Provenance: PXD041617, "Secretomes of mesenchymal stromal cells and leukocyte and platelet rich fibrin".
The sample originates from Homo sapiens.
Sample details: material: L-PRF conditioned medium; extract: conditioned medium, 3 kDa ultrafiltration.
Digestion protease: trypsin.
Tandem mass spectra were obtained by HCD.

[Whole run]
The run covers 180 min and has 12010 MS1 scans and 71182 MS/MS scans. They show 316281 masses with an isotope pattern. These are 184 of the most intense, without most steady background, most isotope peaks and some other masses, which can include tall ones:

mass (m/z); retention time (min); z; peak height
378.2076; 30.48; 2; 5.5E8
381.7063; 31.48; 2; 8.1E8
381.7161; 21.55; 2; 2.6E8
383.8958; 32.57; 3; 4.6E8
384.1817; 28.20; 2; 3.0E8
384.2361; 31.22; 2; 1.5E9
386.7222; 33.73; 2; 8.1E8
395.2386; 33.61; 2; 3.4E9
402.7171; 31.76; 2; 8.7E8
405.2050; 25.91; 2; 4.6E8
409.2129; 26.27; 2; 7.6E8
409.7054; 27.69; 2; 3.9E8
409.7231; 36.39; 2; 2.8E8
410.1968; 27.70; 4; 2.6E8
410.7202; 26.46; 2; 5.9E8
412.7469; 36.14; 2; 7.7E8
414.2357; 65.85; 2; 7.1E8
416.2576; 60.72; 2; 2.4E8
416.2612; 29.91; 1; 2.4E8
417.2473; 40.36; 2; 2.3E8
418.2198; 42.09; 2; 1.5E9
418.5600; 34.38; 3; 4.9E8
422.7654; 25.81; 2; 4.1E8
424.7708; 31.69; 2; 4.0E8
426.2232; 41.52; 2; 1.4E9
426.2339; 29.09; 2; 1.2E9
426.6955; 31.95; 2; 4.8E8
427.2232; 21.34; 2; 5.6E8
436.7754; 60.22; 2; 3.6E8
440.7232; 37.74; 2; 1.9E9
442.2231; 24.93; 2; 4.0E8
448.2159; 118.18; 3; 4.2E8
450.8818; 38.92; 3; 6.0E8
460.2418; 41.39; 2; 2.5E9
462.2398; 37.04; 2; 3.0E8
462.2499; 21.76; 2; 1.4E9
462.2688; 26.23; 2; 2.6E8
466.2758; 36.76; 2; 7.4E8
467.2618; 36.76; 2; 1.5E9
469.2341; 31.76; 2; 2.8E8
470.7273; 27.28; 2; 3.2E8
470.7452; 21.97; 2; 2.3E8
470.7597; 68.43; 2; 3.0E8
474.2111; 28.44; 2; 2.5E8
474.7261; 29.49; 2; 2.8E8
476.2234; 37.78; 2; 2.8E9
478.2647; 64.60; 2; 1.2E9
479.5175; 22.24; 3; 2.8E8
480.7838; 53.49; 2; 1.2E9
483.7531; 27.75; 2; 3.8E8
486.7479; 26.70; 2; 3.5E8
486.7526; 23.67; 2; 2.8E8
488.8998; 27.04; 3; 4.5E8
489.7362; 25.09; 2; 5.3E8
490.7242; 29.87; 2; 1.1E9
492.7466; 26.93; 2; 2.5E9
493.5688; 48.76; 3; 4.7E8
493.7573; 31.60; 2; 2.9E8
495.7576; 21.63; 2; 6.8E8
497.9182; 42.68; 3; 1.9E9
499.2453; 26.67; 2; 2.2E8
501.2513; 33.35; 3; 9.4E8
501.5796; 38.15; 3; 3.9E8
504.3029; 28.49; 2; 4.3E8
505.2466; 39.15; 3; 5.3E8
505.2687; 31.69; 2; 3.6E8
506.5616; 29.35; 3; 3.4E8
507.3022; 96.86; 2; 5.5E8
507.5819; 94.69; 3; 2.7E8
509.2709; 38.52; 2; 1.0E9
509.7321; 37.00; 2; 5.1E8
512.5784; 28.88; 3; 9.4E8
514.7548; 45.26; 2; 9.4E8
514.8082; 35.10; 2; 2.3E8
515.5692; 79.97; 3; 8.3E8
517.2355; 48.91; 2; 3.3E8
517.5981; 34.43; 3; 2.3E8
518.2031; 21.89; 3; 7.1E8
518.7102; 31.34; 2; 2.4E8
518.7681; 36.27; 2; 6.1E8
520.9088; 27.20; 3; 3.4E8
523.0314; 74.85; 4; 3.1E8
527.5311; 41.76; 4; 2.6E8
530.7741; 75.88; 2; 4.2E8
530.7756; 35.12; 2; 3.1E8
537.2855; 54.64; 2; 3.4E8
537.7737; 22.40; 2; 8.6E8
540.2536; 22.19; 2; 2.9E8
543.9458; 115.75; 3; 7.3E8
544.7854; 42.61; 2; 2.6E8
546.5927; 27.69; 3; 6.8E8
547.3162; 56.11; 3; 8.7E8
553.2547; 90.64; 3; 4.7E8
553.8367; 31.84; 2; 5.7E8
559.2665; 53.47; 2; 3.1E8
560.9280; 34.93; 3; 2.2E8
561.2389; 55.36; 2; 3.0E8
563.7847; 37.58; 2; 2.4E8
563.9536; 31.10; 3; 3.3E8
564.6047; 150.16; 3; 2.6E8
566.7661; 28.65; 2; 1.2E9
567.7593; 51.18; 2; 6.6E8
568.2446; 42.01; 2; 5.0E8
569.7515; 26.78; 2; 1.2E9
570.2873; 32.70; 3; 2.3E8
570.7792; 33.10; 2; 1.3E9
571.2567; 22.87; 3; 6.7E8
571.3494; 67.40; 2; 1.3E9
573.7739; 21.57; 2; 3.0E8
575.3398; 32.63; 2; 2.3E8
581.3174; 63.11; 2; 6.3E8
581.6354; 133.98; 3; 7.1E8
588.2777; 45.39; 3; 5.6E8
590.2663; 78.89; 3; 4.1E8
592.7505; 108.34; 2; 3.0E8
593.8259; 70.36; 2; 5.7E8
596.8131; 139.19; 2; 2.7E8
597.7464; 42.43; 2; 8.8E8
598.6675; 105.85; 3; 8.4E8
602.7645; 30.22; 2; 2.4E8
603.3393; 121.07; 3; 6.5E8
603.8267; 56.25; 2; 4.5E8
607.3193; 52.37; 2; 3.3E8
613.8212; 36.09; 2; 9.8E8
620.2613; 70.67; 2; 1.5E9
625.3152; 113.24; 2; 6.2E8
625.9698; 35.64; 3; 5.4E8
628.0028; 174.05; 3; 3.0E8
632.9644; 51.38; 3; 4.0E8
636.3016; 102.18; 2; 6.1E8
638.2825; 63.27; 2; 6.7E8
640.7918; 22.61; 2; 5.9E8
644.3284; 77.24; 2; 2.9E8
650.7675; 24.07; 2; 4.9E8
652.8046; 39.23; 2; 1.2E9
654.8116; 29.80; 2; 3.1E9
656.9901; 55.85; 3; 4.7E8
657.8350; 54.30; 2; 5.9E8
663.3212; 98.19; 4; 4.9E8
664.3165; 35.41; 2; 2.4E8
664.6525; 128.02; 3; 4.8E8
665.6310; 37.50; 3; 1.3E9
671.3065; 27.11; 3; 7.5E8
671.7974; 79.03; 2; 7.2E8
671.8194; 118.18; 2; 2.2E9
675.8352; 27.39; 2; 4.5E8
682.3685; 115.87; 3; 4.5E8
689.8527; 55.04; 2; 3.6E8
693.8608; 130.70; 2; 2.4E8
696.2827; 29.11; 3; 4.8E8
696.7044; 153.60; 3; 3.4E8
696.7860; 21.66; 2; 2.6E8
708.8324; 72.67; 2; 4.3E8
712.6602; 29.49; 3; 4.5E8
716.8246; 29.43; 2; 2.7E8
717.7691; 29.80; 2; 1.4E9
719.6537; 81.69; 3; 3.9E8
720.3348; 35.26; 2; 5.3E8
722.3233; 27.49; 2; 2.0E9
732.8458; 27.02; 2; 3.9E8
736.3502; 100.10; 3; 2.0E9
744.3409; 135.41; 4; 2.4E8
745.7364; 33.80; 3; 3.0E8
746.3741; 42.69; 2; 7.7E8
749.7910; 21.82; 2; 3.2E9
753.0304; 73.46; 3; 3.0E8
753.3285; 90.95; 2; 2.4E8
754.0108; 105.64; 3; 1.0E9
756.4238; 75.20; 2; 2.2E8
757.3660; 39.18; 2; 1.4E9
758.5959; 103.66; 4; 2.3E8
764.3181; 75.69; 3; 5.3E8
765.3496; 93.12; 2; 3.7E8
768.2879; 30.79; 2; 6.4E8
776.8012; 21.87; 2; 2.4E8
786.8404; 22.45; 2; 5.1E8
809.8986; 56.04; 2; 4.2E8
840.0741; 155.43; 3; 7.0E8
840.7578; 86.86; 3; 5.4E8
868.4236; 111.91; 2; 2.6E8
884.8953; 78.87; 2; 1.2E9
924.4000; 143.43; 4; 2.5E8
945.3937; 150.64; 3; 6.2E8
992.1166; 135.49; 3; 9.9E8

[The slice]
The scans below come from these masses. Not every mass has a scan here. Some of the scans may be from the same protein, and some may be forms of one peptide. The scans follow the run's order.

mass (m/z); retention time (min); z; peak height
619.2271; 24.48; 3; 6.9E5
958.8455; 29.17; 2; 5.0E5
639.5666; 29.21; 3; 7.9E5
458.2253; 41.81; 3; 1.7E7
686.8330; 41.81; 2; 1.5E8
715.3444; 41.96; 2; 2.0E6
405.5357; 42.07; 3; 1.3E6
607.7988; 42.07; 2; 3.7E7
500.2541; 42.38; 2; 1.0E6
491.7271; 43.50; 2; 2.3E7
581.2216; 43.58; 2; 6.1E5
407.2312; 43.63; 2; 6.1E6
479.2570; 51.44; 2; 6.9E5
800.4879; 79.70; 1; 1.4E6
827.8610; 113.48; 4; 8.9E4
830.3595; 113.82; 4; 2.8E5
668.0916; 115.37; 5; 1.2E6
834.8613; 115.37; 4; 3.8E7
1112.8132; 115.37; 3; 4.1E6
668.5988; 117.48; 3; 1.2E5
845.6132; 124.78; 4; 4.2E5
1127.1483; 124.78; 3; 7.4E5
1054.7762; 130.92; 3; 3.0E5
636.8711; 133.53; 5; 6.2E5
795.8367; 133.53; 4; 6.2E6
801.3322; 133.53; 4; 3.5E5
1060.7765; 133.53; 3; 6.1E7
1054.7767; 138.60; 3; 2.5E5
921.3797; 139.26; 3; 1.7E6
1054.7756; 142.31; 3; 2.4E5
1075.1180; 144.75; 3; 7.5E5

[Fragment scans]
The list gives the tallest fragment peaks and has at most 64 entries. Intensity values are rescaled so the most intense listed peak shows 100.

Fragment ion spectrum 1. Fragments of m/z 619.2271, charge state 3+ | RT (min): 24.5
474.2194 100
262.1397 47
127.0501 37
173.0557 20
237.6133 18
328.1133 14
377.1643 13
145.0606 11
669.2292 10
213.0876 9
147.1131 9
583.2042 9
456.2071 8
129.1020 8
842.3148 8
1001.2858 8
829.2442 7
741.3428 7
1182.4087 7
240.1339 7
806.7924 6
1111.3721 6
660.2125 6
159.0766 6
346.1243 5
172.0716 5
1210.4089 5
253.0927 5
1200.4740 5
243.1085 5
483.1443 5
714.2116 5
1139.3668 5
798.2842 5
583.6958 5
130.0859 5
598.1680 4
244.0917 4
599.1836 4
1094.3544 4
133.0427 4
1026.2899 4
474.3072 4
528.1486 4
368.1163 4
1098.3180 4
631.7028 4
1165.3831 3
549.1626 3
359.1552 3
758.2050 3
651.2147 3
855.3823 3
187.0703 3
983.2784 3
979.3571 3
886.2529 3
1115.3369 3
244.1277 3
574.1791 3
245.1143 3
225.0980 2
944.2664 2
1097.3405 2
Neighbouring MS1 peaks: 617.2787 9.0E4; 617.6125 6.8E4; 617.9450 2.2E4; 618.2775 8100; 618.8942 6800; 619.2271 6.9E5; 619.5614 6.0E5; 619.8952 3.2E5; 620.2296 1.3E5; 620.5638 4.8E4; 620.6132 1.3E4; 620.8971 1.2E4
Explained peaks: y1-H2O (129.1020), y1-NH3 (130.0859), Imm-C(cam) (133.0427), a2 (145.0606), y1 (147.1131), internal DA-CO (159.0766), b2 (173.0557), internal DA (187.0703), internal PD (213.0876), internal DH-CO (225.0980), y4++ (237.6133), b3 (244.0917), y2-H2O (244.1277), y2-NH3 (245.1143), internal DH (253.0927), y2 (262.1397), internal PDD (328.1133), y3-H2O (359.1552), y3 (377.1643), y4-H2O (456.2071), y4 (474.2194), internal DHDD (483.1443), internal C(cam)DHD (528.1486), b10-H2O++ (549.1626), b11-NH3++ (598.1680), y7 (741.3428), y14-NH3++ (798.2842), y14++ (806.7924), y15++ (842.3148), y8 (855.3823), b8 (886.2529), b9-H2O (983.2784), b9 (1001.2858), b10-NH3 (1098.3180), b10 (1115.3369), y11 (1200.4740)
Likeliest peptide: GDAC(cam)DHDDDND(-h2o)GIPDDK (prob. 85%)

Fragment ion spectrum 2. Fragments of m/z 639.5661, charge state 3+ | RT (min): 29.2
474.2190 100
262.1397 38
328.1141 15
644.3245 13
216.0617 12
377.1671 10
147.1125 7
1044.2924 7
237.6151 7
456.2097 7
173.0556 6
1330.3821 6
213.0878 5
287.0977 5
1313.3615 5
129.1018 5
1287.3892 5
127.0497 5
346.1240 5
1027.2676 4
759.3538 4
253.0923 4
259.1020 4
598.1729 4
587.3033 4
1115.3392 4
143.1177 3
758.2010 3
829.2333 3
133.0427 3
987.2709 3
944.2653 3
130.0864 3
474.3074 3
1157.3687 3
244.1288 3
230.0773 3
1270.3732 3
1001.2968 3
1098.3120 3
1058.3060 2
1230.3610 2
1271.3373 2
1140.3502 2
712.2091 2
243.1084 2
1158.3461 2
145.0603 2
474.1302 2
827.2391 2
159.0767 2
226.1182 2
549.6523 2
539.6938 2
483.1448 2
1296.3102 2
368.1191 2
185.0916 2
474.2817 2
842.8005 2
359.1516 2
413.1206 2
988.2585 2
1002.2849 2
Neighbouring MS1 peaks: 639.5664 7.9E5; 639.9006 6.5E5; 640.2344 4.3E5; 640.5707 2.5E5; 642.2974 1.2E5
Compared with scan 1, this peptide measures about 61.02 Da heavier. The peaks in common include that scan's y1, y2, y3, y4 and y4++.
Explained peaks: y1-H2O (129.1018), y1-NH3 (130.0864), Imm-C(cam) (133.0427), internal DG-CO (145.0603), y1 (147.1125), internal DG (173.0556), internal PD-CO (185.0916), internal PD (213.0878), b2 (216.0617), internal DN (230.0773), y4++ (237.6151), y2-H2O (244.1288), internal DH (253.0923), a3 (259.1020), y2 (262.1397), b3 (287.0977), internal PDD (328.1141), y3-H2O (359.1516), internal DHD (368.1191), y3 (377.1671), internal C(cam)DH (413.1206), y4-H2O (456.2097), y4 (474.2190), internal DHDD (483.1448), y5 (587.3033), y6 (644.3245), y7 (759.3538), y15-NH3++ (842.8005), b9 (1044.2924), b10 (1158.3461), b12-NH3 (1313.3615), b12 (1330.3821)
Likeliest peptide: (carb)-GDAC(cam)DHDDDNDGIPDDK (prob. 85%)

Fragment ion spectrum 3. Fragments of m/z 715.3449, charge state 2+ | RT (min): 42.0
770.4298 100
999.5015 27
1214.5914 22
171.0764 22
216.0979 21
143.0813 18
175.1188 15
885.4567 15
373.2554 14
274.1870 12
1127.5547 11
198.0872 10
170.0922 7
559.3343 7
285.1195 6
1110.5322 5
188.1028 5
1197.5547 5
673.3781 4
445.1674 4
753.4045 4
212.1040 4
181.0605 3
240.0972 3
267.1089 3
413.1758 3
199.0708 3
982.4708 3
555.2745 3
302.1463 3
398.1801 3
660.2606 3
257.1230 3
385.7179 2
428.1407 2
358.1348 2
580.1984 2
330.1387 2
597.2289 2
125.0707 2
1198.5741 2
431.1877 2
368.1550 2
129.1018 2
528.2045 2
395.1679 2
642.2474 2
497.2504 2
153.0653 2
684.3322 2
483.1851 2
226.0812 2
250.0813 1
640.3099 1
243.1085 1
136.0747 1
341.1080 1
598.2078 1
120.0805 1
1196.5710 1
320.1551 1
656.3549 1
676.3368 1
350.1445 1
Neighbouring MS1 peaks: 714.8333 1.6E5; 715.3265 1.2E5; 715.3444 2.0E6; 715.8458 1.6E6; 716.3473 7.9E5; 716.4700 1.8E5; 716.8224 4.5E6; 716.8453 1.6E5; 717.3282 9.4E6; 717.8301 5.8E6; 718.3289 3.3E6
Explained peaks: y1 (175.1188), a2 (188.1028), b2-H2O (198.0872), internal PN (212.1040), b2 (216.0979), internal QN (243.1085), y2 (274.1870), b3-H2O (285.1195), internal SQN (330.1387), internal QND (358.1348), y3 (373.2554), y6++ (385.7179), internal PNW (398.1801), b4-H2O (413.1758), b4 (431.1877), internal SQND (445.1674), internal PNWV (497.2504), b5-NH3 (528.2045), y9-H2O++ (555.2745), y4 (559.3343), b6-H2O (642.2474), y5-NH3 (656.3549), b6 (660.2606), y5 (673.3781), y6-NH3 (753.4045), y6 (770.4298), y7 (885.4567), y8-NH3 (982.4708), y8 (999.5015), y9-NH3 (1110.5322), y9 (1127.5547), y10-H2O (1196.5710), y10-NH3 (1197.5547), y10 (1214.5914)
Likeliest peptide: (cam)-GTSQNDPNWVVR (prob. 60%)

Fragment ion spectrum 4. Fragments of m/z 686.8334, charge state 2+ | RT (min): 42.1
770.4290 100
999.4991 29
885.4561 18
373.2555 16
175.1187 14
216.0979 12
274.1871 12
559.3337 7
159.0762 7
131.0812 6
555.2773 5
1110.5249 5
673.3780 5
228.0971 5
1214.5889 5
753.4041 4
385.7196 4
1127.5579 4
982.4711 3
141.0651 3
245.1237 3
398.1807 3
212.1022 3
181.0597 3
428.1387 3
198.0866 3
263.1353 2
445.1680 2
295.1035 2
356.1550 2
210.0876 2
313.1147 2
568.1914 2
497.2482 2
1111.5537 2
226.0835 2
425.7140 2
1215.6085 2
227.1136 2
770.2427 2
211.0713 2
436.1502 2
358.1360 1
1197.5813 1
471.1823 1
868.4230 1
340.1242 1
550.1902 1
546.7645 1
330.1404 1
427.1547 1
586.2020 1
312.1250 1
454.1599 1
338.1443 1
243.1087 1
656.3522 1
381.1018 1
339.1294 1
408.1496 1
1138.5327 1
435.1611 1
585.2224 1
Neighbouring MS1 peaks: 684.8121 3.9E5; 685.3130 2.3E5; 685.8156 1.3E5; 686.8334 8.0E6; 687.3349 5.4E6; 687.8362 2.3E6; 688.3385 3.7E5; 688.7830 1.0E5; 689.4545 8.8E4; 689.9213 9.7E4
Explained peaks: a2 (131.0812), b2-H2O (141.0651), b2 (159.0762), y1 (175.1187), internal SQ-H2O (198.0866), internal PN (212.1022), internal SQ (216.0979), b3-H2O (228.0971), internal QN (243.1087), y2 (274.1871), internal SQN (330.1404), b4-H2O (356.1550), internal QND (358.1360), y3 (373.2555), y6++ (385.7196), internal PNW (398.1807), internal SQND (445.1680), b5-NH3 (471.1823), internal PNWV (497.2482), y9-H2O++ (555.2773), y4 (559.3337), b6-H2O (585.2224), y5-NH3 (656.3522), y5 (673.3780), y6-NH3 (753.4041), y6 (770.4290), y7-NH3 (868.4230), y7 (885.4561), y8-NH3 (982.4711), y8 (999.4991), y9-NH3 (1110.5249), y9 (1127.5579), y10 (1214.5889)
Likeliest peptide: GTSQNDPNWVVR (prob. 99%)

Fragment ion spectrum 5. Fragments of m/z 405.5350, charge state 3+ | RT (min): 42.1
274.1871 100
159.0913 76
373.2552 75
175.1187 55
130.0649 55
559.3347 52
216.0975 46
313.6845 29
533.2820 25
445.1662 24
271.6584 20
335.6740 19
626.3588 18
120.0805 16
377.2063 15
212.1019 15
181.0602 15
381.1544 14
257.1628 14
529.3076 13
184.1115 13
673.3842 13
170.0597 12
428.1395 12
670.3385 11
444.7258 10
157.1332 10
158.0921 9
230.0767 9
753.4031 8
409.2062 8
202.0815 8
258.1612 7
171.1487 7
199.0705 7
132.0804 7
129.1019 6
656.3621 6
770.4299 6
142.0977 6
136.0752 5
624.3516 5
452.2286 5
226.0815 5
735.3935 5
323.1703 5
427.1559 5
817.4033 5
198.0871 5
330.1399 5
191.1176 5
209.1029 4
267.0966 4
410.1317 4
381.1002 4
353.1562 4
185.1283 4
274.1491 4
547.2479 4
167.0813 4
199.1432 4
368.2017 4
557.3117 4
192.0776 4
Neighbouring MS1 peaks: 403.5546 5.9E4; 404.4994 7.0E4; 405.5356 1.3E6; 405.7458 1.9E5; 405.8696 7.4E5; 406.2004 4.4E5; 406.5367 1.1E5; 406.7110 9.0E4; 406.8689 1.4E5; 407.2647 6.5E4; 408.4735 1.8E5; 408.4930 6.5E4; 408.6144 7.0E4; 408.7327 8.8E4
Against scan 4, this peptide measures about 158.07 Da lighter. The peaks in common include that scan's y1, y2, y3, y4 and y6.
Explained peaks: y1-NH3 (158.0921), Imm-W (159.0913), internal VV-CO (171.1487), y1 (175.1187), b2-H2O (198.0871), b2-NH3 (199.0705), internal VV (199.1432), internal ND-CO (202.0815), internal PN (212.1019), b2 (216.0975), internal ND (230.0767), y2-NH3 (257.1628), y4-NH3++ (271.6584), y2 (274.1871), b3 (330.1399), y3 (373.2552), y6-NH3++ (377.2063), b4-H2O (427.1559), b4-NH3 (428.1395), b4 (445.1662), y4 (559.3347), y6-NH3 (753.4031), y6 (770.4299)
Likeliest peptide: SQNDPNWVVR (prob. 99%)

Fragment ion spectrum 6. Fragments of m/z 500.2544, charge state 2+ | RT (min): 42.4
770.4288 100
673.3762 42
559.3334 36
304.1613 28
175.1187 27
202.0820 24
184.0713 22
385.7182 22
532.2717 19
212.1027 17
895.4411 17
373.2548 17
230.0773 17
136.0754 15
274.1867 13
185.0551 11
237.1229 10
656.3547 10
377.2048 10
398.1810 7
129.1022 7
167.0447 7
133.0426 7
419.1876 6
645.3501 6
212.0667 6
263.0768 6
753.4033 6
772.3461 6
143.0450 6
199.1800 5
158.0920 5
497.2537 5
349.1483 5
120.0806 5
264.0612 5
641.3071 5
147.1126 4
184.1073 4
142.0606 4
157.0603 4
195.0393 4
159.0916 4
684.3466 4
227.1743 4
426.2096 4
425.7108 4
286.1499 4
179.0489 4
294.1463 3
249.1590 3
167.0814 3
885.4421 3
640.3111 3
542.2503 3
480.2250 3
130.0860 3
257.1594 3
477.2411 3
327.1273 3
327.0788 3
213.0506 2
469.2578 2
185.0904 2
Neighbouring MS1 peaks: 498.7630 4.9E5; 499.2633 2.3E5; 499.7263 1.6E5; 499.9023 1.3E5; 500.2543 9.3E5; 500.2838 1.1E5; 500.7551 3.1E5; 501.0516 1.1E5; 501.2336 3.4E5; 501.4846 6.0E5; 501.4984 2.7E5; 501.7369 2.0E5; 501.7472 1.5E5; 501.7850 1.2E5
Against scan 5, this peptide measures about 215.09 Da lighter. The peaks in common include that scan's y1, y2, y3, y4 and y6. Shifted by that mass: that scan's b4 to 230.0773 (b2 here).
Explained peaks: y1-NH3 (158.0920), Imm-W (159.0916), y1 (175.1187), internal PN-CO (184.1073), a2 (202.0820), b2-H2O (212.0667), internal PN (212.1027), b2-NH3 (213.0506), b2 (230.0773), y2-NH3 (257.1594), y2 (274.1867), b3 (327.1273), y3 (373.2548), y6-NH3++ (377.2048), y6++ (385.7182), internal PNW (398.1810), y4 (559.3334), y5-NH3 (656.3547), y5 (673.3762), y6-NH3 (753.4033), y6 (770.4288)
Likeliest peptide: NDPNWVVR (prob. 99%)

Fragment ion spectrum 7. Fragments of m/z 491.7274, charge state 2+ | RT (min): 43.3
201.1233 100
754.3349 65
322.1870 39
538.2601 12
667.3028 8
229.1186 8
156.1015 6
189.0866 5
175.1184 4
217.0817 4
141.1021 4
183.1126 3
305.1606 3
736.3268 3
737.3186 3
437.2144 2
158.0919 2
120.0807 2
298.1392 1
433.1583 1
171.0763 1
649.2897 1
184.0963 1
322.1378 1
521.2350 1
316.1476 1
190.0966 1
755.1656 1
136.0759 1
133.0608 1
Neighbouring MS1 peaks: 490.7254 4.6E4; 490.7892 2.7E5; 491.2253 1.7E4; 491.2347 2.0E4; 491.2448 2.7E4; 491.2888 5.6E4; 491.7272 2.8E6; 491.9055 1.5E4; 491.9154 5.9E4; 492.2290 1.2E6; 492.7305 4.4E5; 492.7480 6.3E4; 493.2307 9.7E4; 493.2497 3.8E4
Explained peaks: Imm-F (120.0807), y1-NH3 (158.0919), y1 (175.1184), internal SE-CO (189.0866), a2 (201.1233), internal SE (217.0817), b2 (229.1186), b3-H2O (298.1392), y2-NH3 (305.1606), b3 (316.1476), y2 (322.1870), internal SETD (433.1583), y3 (437.2144), y4-NH3 (521.2350), y4 (538.2601), y5-H2O (649.2897), y5 (667.3028), y6-H2O (736.3268), y6 (754.3349)
Likeliest peptide: DISETDFR (prob. 99%)

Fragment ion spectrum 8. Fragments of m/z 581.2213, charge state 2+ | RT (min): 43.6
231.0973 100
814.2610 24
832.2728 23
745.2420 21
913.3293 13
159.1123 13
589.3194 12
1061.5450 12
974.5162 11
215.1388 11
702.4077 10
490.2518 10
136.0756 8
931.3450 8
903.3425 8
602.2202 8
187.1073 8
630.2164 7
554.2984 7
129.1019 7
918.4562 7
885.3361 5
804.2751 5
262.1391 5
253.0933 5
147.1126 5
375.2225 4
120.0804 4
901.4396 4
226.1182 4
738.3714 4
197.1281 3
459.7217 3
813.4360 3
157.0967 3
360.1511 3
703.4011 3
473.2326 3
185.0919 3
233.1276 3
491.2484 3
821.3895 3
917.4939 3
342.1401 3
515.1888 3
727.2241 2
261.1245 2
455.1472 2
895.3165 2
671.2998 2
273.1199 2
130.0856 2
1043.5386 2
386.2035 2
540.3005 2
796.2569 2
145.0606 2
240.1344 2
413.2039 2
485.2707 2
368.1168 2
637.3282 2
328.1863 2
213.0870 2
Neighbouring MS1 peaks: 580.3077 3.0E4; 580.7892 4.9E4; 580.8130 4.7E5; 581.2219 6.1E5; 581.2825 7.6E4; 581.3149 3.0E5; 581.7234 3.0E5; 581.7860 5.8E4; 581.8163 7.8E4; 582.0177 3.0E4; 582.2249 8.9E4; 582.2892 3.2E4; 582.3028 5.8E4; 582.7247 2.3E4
Explained peaks: Imm-F (120.0804), internal SV-CO (159.1123), internal SV (187.1073), internal VP (197.1281), y2-H2O (213.0870), y2 (231.0973), internal DH (253.0933), internal DHD (368.1168), internal DFDH (515.1888), a5 (602.2202), b5 (630.2164), b6-H2O (727.2241), b6 (745.2420), a7 (804.2751), b7-H2O (814.2610), b7 (832.2728), a8 (903.3425), b8-H2O (913.3293), b8 (931.3450)
Likeliest peptide: DDFDHDSVPD (prob. 65%)

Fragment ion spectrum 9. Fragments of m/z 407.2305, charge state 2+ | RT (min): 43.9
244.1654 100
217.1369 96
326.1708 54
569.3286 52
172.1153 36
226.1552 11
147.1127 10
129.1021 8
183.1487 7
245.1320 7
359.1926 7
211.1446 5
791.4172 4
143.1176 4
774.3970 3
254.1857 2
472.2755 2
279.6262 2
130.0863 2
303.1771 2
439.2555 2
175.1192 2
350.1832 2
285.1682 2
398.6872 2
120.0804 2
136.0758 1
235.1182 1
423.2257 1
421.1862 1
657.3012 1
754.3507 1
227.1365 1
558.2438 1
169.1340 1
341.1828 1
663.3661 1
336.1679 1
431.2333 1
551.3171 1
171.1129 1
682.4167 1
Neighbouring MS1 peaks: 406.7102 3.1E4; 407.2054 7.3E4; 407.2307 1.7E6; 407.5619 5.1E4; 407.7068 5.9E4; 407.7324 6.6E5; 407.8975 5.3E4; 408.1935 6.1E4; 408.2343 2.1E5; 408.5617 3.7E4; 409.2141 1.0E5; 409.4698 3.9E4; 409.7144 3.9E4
Explained peaks: y1-H2O (129.1021), y1-NH3 (130.0863), y1 (147.1127), internal IP-CO (183.1487), internal IP (211.1446), a2 (217.1369), y2-H2O (226.1552), y2-NH3 (227.1365), y2 (244.1654), b2 (245.1320), y5++ (285.1682), internal PLD (326.1708), y3-H2O (341.1828), y3 (359.1926), internal PLDP (423.2257), internal IPLD (439.2555), y4 (472.2755), y5-H2O (551.3171), y5 (569.3286), y6 (682.4167)
Likeliest peptide: MIPLDPK (prob. 99%)

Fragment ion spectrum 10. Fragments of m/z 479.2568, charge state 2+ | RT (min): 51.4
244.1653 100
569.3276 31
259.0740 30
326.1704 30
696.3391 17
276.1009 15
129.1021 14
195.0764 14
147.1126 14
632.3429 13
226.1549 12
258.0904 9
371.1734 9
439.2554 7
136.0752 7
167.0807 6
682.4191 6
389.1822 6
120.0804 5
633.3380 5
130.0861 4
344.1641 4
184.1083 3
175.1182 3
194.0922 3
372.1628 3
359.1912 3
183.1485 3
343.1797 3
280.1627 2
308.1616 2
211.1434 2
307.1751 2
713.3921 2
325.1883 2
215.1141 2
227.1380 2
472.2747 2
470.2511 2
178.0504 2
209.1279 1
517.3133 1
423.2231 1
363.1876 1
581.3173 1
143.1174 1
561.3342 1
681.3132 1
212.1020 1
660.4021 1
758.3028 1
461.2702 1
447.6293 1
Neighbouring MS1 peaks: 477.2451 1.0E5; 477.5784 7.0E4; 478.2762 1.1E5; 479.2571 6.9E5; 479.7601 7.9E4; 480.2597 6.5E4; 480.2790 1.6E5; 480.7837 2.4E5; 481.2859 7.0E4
Relative to scan 9, the neutral mass is about 144.05 Da heavier. Recurring here: that scan's y1, y2, y3, y4 and y5. Shifted by that mass: scan 9's b2 to 389.1822 (b3 here).
Explained peaks: y1-H2O (129.1021), y1-NH3 (130.0861), y1 (147.1126), internal IP-CO (183.1485), internal IP (211.1434), b2-CH4SO (212.1020), y2-H2O (226.1549), y2-NH3 (227.1380), y2 (244.1653), b2-H2O (258.0904), b2-NH3 (259.0740), b2 (276.1009), b3-CH4SO (325.1883), internal PLD (326.1704), y3 (359.1912), b3-H2O (371.1734), b3 (389.1822), internal PLDP (423.2231), internal IPLD (439.2554), p-H2O++ (470.2511), y4 (472.2747), y5 (569.3276), b6-H2O (696.3391)
Likeliest peptide: QM(ox)IPLDPK (prob. 99%)

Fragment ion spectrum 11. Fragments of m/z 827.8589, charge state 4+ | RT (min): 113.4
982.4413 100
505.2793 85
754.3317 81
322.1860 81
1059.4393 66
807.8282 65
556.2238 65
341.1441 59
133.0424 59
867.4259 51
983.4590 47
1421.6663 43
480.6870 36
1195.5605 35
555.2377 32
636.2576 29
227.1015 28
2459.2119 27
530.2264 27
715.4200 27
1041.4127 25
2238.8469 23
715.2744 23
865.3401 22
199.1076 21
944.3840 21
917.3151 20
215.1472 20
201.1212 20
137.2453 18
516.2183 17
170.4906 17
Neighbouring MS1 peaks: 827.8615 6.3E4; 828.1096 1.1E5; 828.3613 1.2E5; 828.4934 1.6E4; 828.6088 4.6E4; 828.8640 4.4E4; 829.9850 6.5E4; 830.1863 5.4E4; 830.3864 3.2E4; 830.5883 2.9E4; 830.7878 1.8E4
Explained peaks: Imm-C(cam) (133.0424), internal IS (201.1212), b2-NH3 (227.1015), y2 (322.1860), b3-H2O (341.1441), b8++ (480.6870), b9++ (530.2264), internal PENVD (555.2377), internal PDIDD (556.2238), b11++ (636.2576), y6 (754.3317), b14++ (807.8282), y7 (867.4259), b16++ (944.3840), y8 (982.4413), b9-H2O (1041.4127), b9 (1059.4393), y10 (1195.5605), y12 (1421.6663)
Likeliest peptide: KDDFDHDSVPDIDDIC(cam)PENVDISETDFR (prob. 90%)

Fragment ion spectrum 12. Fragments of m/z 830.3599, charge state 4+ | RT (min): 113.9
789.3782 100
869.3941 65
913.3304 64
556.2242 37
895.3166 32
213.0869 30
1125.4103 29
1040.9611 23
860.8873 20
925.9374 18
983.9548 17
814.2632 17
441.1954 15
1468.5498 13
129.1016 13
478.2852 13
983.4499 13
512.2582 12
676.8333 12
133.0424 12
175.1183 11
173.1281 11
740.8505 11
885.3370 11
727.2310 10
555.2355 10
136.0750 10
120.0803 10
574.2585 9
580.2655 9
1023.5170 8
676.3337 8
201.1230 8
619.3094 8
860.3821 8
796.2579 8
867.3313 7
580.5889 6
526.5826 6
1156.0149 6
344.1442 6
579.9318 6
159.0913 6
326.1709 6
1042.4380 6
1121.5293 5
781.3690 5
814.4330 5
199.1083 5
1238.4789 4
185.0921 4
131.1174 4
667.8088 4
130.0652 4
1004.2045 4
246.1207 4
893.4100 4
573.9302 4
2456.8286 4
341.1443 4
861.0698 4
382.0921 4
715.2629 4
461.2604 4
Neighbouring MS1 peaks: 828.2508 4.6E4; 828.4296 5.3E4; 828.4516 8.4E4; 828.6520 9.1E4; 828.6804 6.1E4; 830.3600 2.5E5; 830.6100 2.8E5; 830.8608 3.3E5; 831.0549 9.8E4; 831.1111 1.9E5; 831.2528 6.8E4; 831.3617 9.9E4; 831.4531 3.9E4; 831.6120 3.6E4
Explained peaks: Imm-F (120.0803), Imm-C(cam) (133.0424), internal IS-CO (173.1281), y1 (175.1183), internal PD-CO (185.0921), internal IS (201.1230), internal PD (213.0869), internal PDI (326.1709), internal PEN (341.1443), internal DID (344.1442), internal PDID (441.1954), y3-NH3 (461.2604), y3 (478.2852), y8++ (512.2582), y13+++ (526.5826), internal PENVD (555.2355), internal PDIDD (556.2242), y14+++ (579.9318), y14+++ isotope (580.2655), y10++ (619.3094), y11++ (676.3337), y11++ isotope (676.8333), b6 (727.2310), y12++ (740.8505), y13++ (789.3782), b7-H2O (796.2579), b7 (814.2632), y14-H2O++ (860.3821), y14-NH3++ (860.8873), y14++ (869.3941), a8 (885.3370), y7-NH3 (893.4100), b8-H2O (895.3166), b8 (913.3304), y15++ (925.9374), y16++ (983.4499), y16++ isotope (983.9548), y8 (1023.5170), y17++ (1040.9611), y9-NH3 (1121.5293), b10 (1125.4103), b11 (1238.4789), b13 (1468.5498)
Likeliest peptide: D(-h2o)DFDHDSVPDIDDIC(cam)PENVDISETDFRR (prob. 20%) or DD(-h2o)FDHDSVPDIDDIC(cam)PENVDISETDFRR (prob. 20%) or DDFD(-h2o)HDSVPDIDDIC(cam)PENVDISETDFRR (prob. 20%) or DDFDHD(-h2o)SVPDIDDIC(cam)PENVDISETDFRR (prob. 20%)
The fragments leave the site open.

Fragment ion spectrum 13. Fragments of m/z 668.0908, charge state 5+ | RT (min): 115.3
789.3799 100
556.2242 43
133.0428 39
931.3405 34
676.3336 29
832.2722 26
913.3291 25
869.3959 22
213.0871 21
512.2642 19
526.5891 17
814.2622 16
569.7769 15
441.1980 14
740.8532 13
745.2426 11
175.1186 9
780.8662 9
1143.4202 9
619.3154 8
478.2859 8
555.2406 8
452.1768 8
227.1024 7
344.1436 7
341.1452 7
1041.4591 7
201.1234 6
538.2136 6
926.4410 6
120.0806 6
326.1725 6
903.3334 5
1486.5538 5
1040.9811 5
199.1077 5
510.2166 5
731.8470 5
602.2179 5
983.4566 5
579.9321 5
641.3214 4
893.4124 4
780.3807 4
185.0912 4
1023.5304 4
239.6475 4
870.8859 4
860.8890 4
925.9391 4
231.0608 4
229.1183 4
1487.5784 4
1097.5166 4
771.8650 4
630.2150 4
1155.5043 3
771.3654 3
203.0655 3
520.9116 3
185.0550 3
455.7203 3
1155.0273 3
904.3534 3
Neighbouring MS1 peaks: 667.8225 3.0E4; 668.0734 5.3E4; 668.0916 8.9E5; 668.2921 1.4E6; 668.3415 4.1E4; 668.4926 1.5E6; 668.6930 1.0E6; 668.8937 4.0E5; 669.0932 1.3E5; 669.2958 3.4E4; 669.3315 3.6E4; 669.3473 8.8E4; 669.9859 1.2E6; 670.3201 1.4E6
Explained peaks: Imm-F (120.0806), Imm-C(cam) (133.0428), y1 (175.1186), internal PD-CO (185.0912), internal PE-CO (199.1077), internal IS (201.1234), a2 (203.0655), internal PD (213.0871), internal PE (227.1024), internal DI (229.1183), b2 (231.0608), y3++ (239.6475), internal PDI (326.1725), internal PEN (341.1452), internal DID (344.1436), internal PDID (441.1980), y7++ (455.7203), y3 (478.2859), y8++ (512.2642), y13+++ (526.5891), internal PENVD (555.2406), internal PDIDD (556.2242), y9++ (569.7769), y14+++ (579.9321), a5 (602.2179), y10++ (619.3154), b5 (630.2150), y11++ (676.3336), y12-H2O++ (731.8470), y12++ (740.8532), b6 (745.2426), y13-H2O++ (780.3807), y13-NH3++ (780.8662), y13++ (789.3799), b7-H2O (814.2622), b7 (832.2722), y14-NH3++ (860.8890), y14++ (869.3959), y7-NH3 (893.4124), b8-H2O (913.3291), y15++ (925.9391), y15++ isotope (926.4410), b8 (931.3405), y16++ (983.4566), b10 (1143.4202), y19++ (1155.0273), b13 (1486.5538)
Likeliest peptide: DDFDHDSVPDIDDIC(cam)PENVDISETDFRR (prob. 99%)

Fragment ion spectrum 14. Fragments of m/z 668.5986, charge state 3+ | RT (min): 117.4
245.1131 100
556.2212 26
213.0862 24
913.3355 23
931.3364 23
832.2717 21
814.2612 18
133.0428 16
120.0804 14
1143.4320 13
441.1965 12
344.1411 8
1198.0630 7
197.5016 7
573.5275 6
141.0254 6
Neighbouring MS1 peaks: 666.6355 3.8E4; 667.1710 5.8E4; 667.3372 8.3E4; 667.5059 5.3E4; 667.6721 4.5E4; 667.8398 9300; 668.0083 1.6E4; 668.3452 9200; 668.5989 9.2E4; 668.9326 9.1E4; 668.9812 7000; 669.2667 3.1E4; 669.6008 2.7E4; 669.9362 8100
Against scan 13, this peptide measures about 1332.64 Da lighter. The peaks in common include scan 13's b7, b8 and b10.
Explained peaks: Imm-F (120.0804), Imm-C(cam) (133.0428), internal PD (213.0862), y2 (245.1131), internal PDID (441.1965), internal PDIDD (556.2212), b7-H2O (814.2612), b7 (832.2717), b8-H2O (913.3355), b8 (931.3364), b10 (1143.4320)
Likeliest peptide: DDFDHDSVPDIDDIC(cam)PE (prob. 90%)

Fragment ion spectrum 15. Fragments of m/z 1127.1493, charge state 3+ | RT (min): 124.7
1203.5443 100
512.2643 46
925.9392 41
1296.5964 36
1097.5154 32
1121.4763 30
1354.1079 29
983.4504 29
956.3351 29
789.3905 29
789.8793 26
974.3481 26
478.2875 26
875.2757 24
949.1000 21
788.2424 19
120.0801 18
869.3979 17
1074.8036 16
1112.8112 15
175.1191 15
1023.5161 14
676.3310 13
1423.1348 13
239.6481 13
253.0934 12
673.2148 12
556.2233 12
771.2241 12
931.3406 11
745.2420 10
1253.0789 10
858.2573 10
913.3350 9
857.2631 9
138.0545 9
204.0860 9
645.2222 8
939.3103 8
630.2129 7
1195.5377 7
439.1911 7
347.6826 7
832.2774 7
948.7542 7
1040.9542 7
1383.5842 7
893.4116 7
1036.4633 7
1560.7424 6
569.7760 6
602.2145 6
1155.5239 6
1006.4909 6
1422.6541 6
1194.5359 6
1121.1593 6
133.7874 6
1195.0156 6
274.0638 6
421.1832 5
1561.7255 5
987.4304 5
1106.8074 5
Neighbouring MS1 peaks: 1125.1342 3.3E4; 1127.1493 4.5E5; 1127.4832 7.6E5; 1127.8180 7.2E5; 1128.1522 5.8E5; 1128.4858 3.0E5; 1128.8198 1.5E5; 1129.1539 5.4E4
Relative to scan 13, the neutral mass is about 43.01 Da heavier. Recurring here: scan 13's y3++, y8++, y9++, y11++, y13++, y14++, y15++ and y16++. Shifted by that mass: scan 13's b2 to 274.0638, b5 to 673.2148, b6 to 788.2424, b7 to 875.2757, b8 to 974.3481.
Explained peaks: Imm-F (120.0801), y1 (175.1191), y3++ (239.6481), internal DH (253.0934), b2 (274.0638), y5++ (347.6826), internal HDSV (439.1911), y3 (478.2875), y8++ (512.2643), internal PDIDD (556.2233), y9++ (569.7760), a5 (645.2222), b5 (673.2148), y11++ (676.3310), b6 (788.2424), y13++ (789.3905), b7-H2O (857.2631), y14++ (869.3979), b7 (875.2757), y7-NH3 (893.4116), y15++ (925.9392), b8-H2O (956.3351), b8 (974.3481), y16++ (983.4504), y8-NH3 (1006.4909), y8 (1023.5161), y17++ (1040.9542), y18++ (1097.5154), p-H2O+++ (1121.1593), p-NH3+++ (1121.4763), y20-H2O++ (1194.5359), y20-NH3++ (1195.0156), y20++ (1203.5443), y21++ (1253.0789), y22++ (1296.5964), y23++ (1354.1079), y24++ (1422.6541), y13-NH3 (1560.7424)
Likeliest peptide: (carb)-DDFDHDSVPDIDDIC(cam)PENVDISETDFRR (prob. 90%)

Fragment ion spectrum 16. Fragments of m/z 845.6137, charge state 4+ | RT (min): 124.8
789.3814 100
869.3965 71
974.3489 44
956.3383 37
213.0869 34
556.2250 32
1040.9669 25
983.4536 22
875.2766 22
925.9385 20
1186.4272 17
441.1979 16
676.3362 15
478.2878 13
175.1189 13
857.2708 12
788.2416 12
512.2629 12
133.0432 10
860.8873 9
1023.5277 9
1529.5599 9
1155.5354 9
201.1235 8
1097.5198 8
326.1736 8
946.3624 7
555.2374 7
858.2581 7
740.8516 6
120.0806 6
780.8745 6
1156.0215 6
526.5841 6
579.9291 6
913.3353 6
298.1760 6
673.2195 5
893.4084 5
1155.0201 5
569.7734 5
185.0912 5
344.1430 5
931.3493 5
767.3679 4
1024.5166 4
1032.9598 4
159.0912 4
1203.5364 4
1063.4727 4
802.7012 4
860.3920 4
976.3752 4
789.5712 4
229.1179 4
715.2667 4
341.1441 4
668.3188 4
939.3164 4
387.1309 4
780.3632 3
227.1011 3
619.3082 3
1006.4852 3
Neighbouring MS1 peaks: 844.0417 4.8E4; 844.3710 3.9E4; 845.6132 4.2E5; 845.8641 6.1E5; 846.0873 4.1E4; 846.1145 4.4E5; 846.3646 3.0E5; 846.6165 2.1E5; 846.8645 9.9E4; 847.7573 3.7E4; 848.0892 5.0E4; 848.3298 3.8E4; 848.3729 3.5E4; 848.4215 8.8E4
Same neutral mass as scan 15, in a different charge state and at about the same time. The peaks in common include that scan's y11++, y13++, y14++, y15++, y16++, y17++, y18++ and y20++.
Explained peaks: Imm-F (120.0806), Imm-C(cam) (133.0432), y1 (175.1189), internal PD-CO (185.0912), internal IS (201.1235), internal PD (213.0869), internal PE (227.1011), internal DI (229.1179), internal PDI (326.1736), internal PEN (341.1441), internal DID (344.1430), internal C(cam)PE (387.1309), internal PDID (441.1979), y3 (478.2878), y8++ (512.2629), y13+++ (526.5841), internal PENVD (555.2374), internal PDIDD (556.2250), y9++ (569.7734), y14+++ (579.9291), y10++ (619.3082), b5 (673.2195), y11++ (676.3362), y12++ (740.8516), y13-H2O++ (780.3632), y13-NH3++ (780.8745), b6 (788.2416), y13++ (789.3814), y20+++ (802.7012), b7-H2O (857.2708), y14-H2O++ (860.3920), y14-NH3++ (860.8873), y14++ (869.3965), b7 (875.2766), y7-NH3 (893.4084), y15++ (925.9385), b8-H2O (956.3383), b8 (974.3489), y16++ (983.4536), y8-NH3 (1006.4852), y8 (1023.5277), y17++ (1040.9669), y18++ (1097.5198), y19++ (1155.0201), b10 (1186.4272), y20++ (1203.5364), b13 (1529.5599)
Likeliest peptide: (carb)-DDFDHDSVPDIDDIC(cam)PENVDISETDFRR (prob. 90%)

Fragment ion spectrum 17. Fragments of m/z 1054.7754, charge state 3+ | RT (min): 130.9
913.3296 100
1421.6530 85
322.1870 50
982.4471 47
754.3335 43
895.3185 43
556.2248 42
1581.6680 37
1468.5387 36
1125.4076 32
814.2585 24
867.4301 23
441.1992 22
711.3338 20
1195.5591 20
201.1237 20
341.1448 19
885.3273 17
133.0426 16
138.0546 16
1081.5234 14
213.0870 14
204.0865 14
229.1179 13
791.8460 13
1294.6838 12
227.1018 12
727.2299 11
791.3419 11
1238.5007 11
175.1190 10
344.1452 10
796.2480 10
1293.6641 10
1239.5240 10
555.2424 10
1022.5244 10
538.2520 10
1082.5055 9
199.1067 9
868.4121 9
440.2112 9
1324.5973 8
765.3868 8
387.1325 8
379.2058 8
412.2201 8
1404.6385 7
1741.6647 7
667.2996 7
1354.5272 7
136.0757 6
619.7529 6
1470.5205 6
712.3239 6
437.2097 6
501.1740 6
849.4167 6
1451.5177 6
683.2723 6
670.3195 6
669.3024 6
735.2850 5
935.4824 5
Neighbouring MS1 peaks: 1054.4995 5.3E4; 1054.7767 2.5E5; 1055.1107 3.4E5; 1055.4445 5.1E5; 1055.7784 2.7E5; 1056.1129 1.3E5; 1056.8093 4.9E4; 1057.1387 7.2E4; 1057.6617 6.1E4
Explained peaks: Imm-C(cam) (133.0426), y1 (175.1190), internal PE-CO (199.1067), internal IS (201.1237), internal PD (213.0870), internal PE (227.1018), internal DI (229.1179), y2 (322.1870), internal PEN (341.1448), internal DID (344.1452), internal C(cam)PE (387.1325), y3 (437.2097), internal PENV (440.2112), internal PDID (441.1992), internal C(cam)PEN (501.1740), y4 (538.2520), internal PENVD (555.2424), internal PDIDD (556.2248), b11++ (619.7529), y5 (667.2996), internal PDIDDI (669.3024), y12++ (711.3338), b6 (727.2299), y6 (754.3335), y13++ (791.3419), y13++ isotope (791.8460), b7-H2O (796.2480), b7 (814.2585), y7-H2O (849.4167), y7 (867.4301), b8-H2O (895.3185), b8 (913.3296), y8 (982.4471), y9 (1081.5234), b10 (1125.4076), y10 (1195.5591), b11 (1238.5007), b22-H2O++ (1239.5240), y11 (1324.5973), b24-H2O++ (1354.5272), y12-NH3 (1404.6385), y12 (1421.6530), b13 (1468.5387), y13 (1581.6680), b15 (1741.6647)
Likeliest peptide: DDFDHD(-h2o)SVPDIDDIC(cam)PENVDISETDFR (prob. 20%) or D(-h2o)DFDHDSVPDIDDIC(cam)PENVDISETDFR (prob. 20%) or DD(-h2o)FDHDSVPDIDDIC(cam)PENVDISETDFR (prob. 20%) or DDFD(-h2o)HDSVPDIDDIC(cam)PENVDISETDFR (prob. 20%)
The fragments leave the site open.

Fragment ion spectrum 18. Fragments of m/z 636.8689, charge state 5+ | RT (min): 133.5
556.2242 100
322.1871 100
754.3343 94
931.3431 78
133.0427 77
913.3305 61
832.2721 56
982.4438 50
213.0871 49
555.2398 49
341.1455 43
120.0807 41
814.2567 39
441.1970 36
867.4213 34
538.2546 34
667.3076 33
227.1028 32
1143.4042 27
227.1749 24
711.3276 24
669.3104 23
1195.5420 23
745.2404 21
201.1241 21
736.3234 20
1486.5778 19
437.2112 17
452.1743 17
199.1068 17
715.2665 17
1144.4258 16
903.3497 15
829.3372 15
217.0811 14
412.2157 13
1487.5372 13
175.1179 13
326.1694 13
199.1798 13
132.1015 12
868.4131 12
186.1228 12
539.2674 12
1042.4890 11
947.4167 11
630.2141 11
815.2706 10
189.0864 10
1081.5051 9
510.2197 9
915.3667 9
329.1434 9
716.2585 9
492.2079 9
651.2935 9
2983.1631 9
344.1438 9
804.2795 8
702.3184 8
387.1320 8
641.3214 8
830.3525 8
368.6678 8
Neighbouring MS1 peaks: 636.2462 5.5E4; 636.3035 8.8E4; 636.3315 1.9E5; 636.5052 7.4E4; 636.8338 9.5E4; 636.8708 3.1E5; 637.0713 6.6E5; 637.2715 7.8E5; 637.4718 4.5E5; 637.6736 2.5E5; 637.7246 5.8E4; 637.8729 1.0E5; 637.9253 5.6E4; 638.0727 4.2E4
Relative to scan 11, this peptide measures about 128.10 Da lighter. The peaks in common include that scan's y2, y6, y7, y8 and y10. Moved by the same mass: scan 11's b9 to 931.3431 (b8 here).
Explained peaks: Imm-F (120.0807), Imm-C(cam) (133.0427), y1 (175.1179), internal SE-CO (189.0864), internal PE-CO (199.1068), internal IS (201.1241), internal PD (213.0871), internal SE (217.0811), internal PE (227.1028), y2 (322.1871), internal PDI (326.1694), internal NVD (329.1434), internal PEN (341.1455), internal DID (344.1438), y6-H2O++ (368.6678), internal C(cam)PE (387.1320), y3 (437.2112), internal PDID (441.1970), y4 (538.2546), internal PENVD (555.2398), internal PDIDD (556.2242), b5 (630.2141), y5 (667.3076), internal PDIDDI (669.3104), y12-H2O++ (702.3184), y12++ (711.3276), y6-H2O (736.3234), b6 (745.2404), y6 (754.3343), a7 (804.2795), b7-H2O (814.2567), b7 (832.2721), y7 (867.4213), a8 (903.3497), b8-H2O (913.3305), b8 (931.3431), y8 (982.4438), y9 (1081.5051), b10 (1143.4042), y10 (1195.5420), b13 (1486.5778)
Likeliest peptide: DDFDHDSVPDIDDIC(cam)PENVDISETDFR (prob. 99%)

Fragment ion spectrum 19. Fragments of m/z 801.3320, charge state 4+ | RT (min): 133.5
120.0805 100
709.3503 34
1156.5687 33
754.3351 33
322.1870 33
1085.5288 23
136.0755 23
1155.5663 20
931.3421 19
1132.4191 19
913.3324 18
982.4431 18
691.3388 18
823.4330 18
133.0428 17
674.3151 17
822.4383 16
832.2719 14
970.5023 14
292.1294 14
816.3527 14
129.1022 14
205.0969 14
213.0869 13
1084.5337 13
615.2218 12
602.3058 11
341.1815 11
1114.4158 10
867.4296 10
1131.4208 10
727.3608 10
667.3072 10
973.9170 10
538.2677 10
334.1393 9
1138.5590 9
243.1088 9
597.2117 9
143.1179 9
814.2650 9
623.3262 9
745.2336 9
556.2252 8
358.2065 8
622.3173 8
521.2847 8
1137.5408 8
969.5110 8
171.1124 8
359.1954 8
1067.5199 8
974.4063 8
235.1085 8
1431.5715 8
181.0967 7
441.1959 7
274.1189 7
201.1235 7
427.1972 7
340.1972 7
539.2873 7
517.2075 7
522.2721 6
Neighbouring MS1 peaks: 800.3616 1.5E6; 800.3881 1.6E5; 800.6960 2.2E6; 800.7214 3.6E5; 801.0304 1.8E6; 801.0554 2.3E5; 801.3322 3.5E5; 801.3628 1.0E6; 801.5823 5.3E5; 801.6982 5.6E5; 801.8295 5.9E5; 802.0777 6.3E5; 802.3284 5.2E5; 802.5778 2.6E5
Explained peaks: Imm-F (120.0805), Imm-C(cam) (133.0428), y2 (322.1870), internal PDID (441.1959), y4 (538.2677), internal PDIDD (556.2252), y5 (667.3072), b6 (745.2336), y6 (754.3351), b7-H2O (814.2650), b7 (832.2719), y7 (867.4296), b8-H2O (913.3324), b8 (931.3421), y16++ (973.9170), y8 (982.4431)
Likeliest peptide: DDFDHDSVPDIDDIC(cam)PENVDISETDFR and a sodium ion in place of a proton (+21.982 Da), position not fixed by the fragments (prob. 40%)

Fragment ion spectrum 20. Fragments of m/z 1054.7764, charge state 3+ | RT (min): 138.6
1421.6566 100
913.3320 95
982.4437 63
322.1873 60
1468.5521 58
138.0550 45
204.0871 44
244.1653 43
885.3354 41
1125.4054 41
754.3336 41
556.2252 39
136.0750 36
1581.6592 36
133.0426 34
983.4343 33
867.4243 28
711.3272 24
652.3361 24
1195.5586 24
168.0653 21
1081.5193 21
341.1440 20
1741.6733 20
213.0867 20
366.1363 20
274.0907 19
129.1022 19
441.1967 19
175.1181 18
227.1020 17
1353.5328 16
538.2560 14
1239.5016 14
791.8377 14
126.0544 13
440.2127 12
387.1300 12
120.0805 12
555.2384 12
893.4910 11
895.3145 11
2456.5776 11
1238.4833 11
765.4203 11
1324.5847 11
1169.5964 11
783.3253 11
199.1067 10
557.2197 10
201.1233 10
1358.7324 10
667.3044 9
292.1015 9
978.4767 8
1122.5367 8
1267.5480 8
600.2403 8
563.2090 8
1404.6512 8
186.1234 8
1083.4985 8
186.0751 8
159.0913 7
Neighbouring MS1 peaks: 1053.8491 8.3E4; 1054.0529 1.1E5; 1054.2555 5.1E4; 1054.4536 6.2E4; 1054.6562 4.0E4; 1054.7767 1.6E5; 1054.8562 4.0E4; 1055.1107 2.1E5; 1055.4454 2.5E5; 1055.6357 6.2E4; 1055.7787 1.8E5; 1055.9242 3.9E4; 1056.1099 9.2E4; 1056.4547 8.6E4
Explained peaks: Imm-F (120.0805), Imm-C(cam) (133.0426), y1 (175.1181), internal PE-CO (199.1067), internal IS (201.1233), internal PD (213.0867), internal PE (227.1020), y2 (322.1873), internal PEN (341.1440), internal C(cam)PE (387.1300), internal PENV (440.2127), internal PDID (441.1967), y4 (538.2560), internal PENVD (555.2384), internal PDIDD (556.2252), b10++ (563.2090), y5 (667.3044), y12++ (711.3272), y6 (754.3336), y7 (867.4243), a8 (885.3354), b8-H2O (895.3145), b8 (913.3320), y8 (982.4437), y9 (1081.5193), b10 (1125.4054), y10 (1195.5586), b11 (1238.4833), b22-H2O++ (1239.5016), y22-NH3++ (1267.5480), y11 (1324.5847), b12 (1353.5328), y12-NH3 (1404.6512), y12 (1421.6566), b13 (1468.5521), b14 (1581.6592), b15 (1741.6733)
Likeliest peptide: D(-h2o)DFDHDSVPDIDDIC(cam)PENVDISETDFR (prob. 15%) or DDFDHD(-h2o)SVPDIDDIC(cam)PENVDISETDFR (prob. 15%) or DD(-h2o)FDHDSVPDIDDIC(cam)PENVDISETDFR (prob. 15%) or DDFD(-h2o)HDSVPDIDDIC(cam)PENVDISETDFR (prob. 15%)
The fragments leave the site open.

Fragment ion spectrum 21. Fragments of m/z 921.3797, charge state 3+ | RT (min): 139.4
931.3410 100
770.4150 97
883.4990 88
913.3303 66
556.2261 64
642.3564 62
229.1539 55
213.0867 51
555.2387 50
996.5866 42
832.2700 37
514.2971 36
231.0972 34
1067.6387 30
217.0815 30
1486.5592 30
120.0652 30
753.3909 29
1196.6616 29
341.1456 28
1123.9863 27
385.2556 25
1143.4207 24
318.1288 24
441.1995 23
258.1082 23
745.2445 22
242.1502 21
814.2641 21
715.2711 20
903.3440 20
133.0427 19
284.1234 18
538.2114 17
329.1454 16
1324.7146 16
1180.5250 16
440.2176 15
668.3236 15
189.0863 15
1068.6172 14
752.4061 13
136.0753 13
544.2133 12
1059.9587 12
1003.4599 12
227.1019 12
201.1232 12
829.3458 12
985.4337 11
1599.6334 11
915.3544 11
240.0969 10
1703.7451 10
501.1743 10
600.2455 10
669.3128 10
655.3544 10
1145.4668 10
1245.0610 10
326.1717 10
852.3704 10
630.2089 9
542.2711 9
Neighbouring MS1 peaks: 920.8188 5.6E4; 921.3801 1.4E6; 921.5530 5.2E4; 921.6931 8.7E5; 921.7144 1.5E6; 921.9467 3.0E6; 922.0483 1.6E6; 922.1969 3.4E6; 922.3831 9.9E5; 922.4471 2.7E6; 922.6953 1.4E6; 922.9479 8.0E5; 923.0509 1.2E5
Compared with scan 18, this peptide measures about 418.19 Da lighter. Shared peaks include scan 18's b5, b6, b7, b8, b10 and b13. Moved by the same mass: that scan's y4 to 120.0652 (y1 here).
Explained peaks: y1 (120.0652), Imm-C(cam) (133.0427), y2-H2O (231.0972), y3-H2O (318.1288), internal PDI (326.1717), internal NVD (329.1454), internal PEN (341.1456), internal PDID (441.1995), internal C(cam)PEN (501.1743), internal PENVD (555.2387), internal PDIDD (556.2261), b5 (630.2089), internal PENVDI (668.3236), b6 (745.2445), b7-H2O (814.2641), b7 (832.2700), a8 (903.3440), b8-H2O (913.3303), b8 (931.3410), y9-H2O (985.4337), y9 (1003.4599), b10 (1143.4207), y10-H2O (1145.4668), b13 (1486.5592), b14 (1599.6334)
Likeliest peptide: DDFDHDSVPDIDDIC(cam)PENVDISET (prob. 90%)

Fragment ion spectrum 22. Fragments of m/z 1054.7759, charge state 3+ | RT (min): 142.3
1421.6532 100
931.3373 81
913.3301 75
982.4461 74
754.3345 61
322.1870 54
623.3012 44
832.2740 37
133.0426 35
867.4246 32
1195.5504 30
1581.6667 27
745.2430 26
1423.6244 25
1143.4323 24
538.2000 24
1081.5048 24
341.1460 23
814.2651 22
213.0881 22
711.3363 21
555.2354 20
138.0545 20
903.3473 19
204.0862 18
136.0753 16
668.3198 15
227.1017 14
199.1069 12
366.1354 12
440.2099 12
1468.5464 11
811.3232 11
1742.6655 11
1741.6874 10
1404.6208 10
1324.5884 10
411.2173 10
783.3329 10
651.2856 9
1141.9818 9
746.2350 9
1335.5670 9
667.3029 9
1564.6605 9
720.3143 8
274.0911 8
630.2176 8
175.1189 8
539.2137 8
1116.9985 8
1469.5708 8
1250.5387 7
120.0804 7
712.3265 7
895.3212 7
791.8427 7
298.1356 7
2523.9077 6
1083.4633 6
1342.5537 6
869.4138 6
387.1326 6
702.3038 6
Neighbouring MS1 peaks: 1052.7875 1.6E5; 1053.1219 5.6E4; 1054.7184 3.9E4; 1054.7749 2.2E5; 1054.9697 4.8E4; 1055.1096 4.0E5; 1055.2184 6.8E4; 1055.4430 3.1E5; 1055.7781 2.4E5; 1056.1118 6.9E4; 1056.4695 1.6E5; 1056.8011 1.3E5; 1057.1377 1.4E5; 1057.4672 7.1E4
Explained peaks: Imm-F (120.0804), Imm-C(cam) (133.0426), y1 (175.1189), internal PE-CO (199.1069), internal PD (213.0881), internal PE (227.1017), y2 (322.1870), internal PEN (341.1460), internal C(cam)PE (387.1326), internal PENV (440.2099), b5 (630.2176), y5 (667.3029), internal PENVDI (668.3198), y12++ (711.3363), b6 (745.2430), y6 (754.3345), b7-H2O (814.2651), b7 (832.2740), y7 (867.4246), a8 (903.3473), b8-H2O (913.3301), b8 (931.3373), y8 (982.4461), y9 (1081.5048), b10 (1143.4323), y10 (1195.5504), y11 (1324.5884), y23++ (1335.5670), y12-NH3 (1404.6208), y12 (1421.6532), b13 (1468.5464), y13-NH3 (1564.6605), y13 (1581.6667), b15 (1741.6874)
Likeliest peptide: DDFDHDSVPDID(-h2o)DIC(cam)PENVDISETDFR (prob. 45%) or DDFDHDSVPDIDD(-h2o)IC(cam)PENVDISETDFR (prob. 45%)
The fragments leave the site open.

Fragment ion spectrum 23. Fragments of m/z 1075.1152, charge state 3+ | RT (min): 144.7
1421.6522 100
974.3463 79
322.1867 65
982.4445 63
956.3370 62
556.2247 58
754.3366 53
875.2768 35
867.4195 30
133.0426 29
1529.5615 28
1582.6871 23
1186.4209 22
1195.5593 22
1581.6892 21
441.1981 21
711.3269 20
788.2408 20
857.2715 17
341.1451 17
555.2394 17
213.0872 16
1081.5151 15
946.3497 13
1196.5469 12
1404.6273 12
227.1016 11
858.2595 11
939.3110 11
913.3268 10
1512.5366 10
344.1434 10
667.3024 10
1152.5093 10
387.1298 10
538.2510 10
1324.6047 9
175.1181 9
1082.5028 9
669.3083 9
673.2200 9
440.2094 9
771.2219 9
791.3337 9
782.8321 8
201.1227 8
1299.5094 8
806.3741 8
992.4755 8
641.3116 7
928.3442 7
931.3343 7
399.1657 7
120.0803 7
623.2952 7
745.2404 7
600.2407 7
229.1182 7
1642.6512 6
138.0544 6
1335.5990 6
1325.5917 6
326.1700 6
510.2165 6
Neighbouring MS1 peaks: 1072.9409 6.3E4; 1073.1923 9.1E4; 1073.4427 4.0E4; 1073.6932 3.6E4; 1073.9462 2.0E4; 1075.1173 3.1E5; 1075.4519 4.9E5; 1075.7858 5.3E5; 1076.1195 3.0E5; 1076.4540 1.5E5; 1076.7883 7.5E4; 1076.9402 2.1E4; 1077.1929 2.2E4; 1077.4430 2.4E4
Relative to scan 18, the neutral mass is about 43.02 Da heavier. Recurring here: that scan's y2, y5, y6, y7, y8, y9, y10 and y12++. Shifted by that mass: that scan's b5 to 673.2200, b6 to 788.2408, b7 to 875.2768, b8 to 974.3463, b10 to 1186.4209.
Explained peaks: Imm-F (120.0803), Imm-C(cam) (133.0426), y1 (175.1181), internal IS (201.1227), internal PD (213.0872), internal PE (227.1016), internal DI (229.1182), y2 (322.1867), internal PDI (326.1700), internal PEN (341.1451), internal DID (344.1434), internal C(cam)PE (387.1298), internal PENV (440.2094), internal PDID (441.1981), internal PENVD (555.2394), internal PDIDD (556.2247), y5 (667.3024), internal PDIDDI (669.3083), b5 (673.2200), y12++ (711.3269), y6 (754.3366), y13-NH3++ (782.8321), b6 (788.2408), b7-H2O (857.2715), y7 (867.4195), b7 (875.2768), a8 (946.3497), b8-H2O (956.3370), b8 (974.3463), y8 (982.4445), y9 (1081.5151), b10 (1186.4209), y10 (1195.5593), b11 (1299.5094), y11 (1324.6047), y12-NH3 (1404.6273), y12 (1421.6522), b13 (1529.5615), y13 (1581.6892), y13 isotope (1582.6871), b14 (1642.6512)
Likeliest peptide: (carb)-DDFDHDSVPDIDDIC(cam)PENVDISETDFR (prob. 80%)

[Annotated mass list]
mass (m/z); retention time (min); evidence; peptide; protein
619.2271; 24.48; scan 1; GDAC(cam)DHDDDND(-h2o)GIPDDK; THBS1
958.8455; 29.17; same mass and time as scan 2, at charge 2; (carb)-GDAC(cam)DHDDDNDGIPDDK; THBS1
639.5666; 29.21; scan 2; (carb)-GDAC(cam)DHDDDNDGIPDDK; THBS1
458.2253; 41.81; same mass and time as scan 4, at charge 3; GTSQNDPNWVVR; THBS1
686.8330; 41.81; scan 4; GTSQNDPNWVVR; THBS1
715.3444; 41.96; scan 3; (cam)-GTSQNDPNWVVR (uncertain); THBS1, if the peptide is right
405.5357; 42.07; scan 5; SQNDPNWVVR; THBS1
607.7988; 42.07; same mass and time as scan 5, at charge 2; SQNDPNWVVR; THBS1
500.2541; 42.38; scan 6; NDPNWVVR; THBS1
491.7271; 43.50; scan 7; DISETDFR; THBS1
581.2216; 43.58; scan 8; DDFDHDSVPD (uncertain); THBS1, if the peptide is right
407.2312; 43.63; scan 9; MIPLDPK; THBS1
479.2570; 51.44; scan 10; QM(ox)IPLDPK; THBS1
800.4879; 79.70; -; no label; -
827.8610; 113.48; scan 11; KDDFDHDSVPDIDDIC(cam)PENVDISETDFR; THBS1
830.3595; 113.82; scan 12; D(-h2o)DFDHDSVPDIDDIC(cam)PENVDISETDFRR (site uncertain); THBS1
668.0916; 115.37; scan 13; DDFDHDSVPDIDDIC(cam)PENVDISETDFRR; THBS1
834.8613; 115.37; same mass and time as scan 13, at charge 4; DDFDHDSVPDIDDIC(cam)PENVDISETDFRR; THBS1
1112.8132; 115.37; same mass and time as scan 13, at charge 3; DDFDHDSVPDIDDIC(cam)PENVDISETDFRR; THBS1
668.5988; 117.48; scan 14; DDFDHDSVPDIDDIC(cam)PE; THBS1
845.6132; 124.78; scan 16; (carb)-DDFDHDSVPDIDDIC(cam)PENVDISETDFRR; THBS1
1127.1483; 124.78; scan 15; (carb)-DDFDHDSVPDIDDIC(cam)PENVDISETDFRR; THBS1
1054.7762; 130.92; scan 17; DDFDHD(-h2o)SVPDIDDIC(cam)PENVDISETDFR (site uncertain); THBS1
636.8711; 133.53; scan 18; DDFDHDSVPDIDDIC(cam)PENVDISETDFR; THBS1
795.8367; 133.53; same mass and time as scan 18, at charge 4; DDFDHDSVPDIDDIC(cam)PENVDISETDFR; THBS1
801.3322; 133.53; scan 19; DDFDHDSVPDIDDIC(cam)PENVDISETDFR, carrying a sodium ion in place of a proton (+21.982 Da) at an undetermined site (only a guess); THBS1, if the peptide is right
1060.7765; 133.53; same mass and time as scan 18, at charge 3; DDFDHDSVPDIDDIC(cam)PENVDISETDFR; THBS1
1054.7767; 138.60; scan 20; D(-h2o)DFDHDSVPDIDDIC(cam)PENVDISETDFR (only a guess); THBS1, if the peptide is right
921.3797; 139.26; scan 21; DDFDHDSVPDIDDIC(cam)PENVDISET; THBS1
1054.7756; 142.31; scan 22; DDFDHDSVPDID(-h2o)DIC(cam)PENVDISETDFR (site uncertain); THBS1
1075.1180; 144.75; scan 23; (carb)-DDFDHDSVPDIDDIC(cam)PENVDISETDFR (uncertain); THBS1, if the peptide is right

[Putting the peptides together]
- Scans 1, 2, 4, 5, 6, 7, 9, 10, 11, 12, 13, 14, 15, 16, 17, 18, 21 and 22: 12 peptides of Thrombospondin-1 (THBS1, P07996). These scans cover residues 891-907, 931-959 and 961-980 of its 1170 residues. Scans 3, 8, 19, 20 and 23 may belong here too.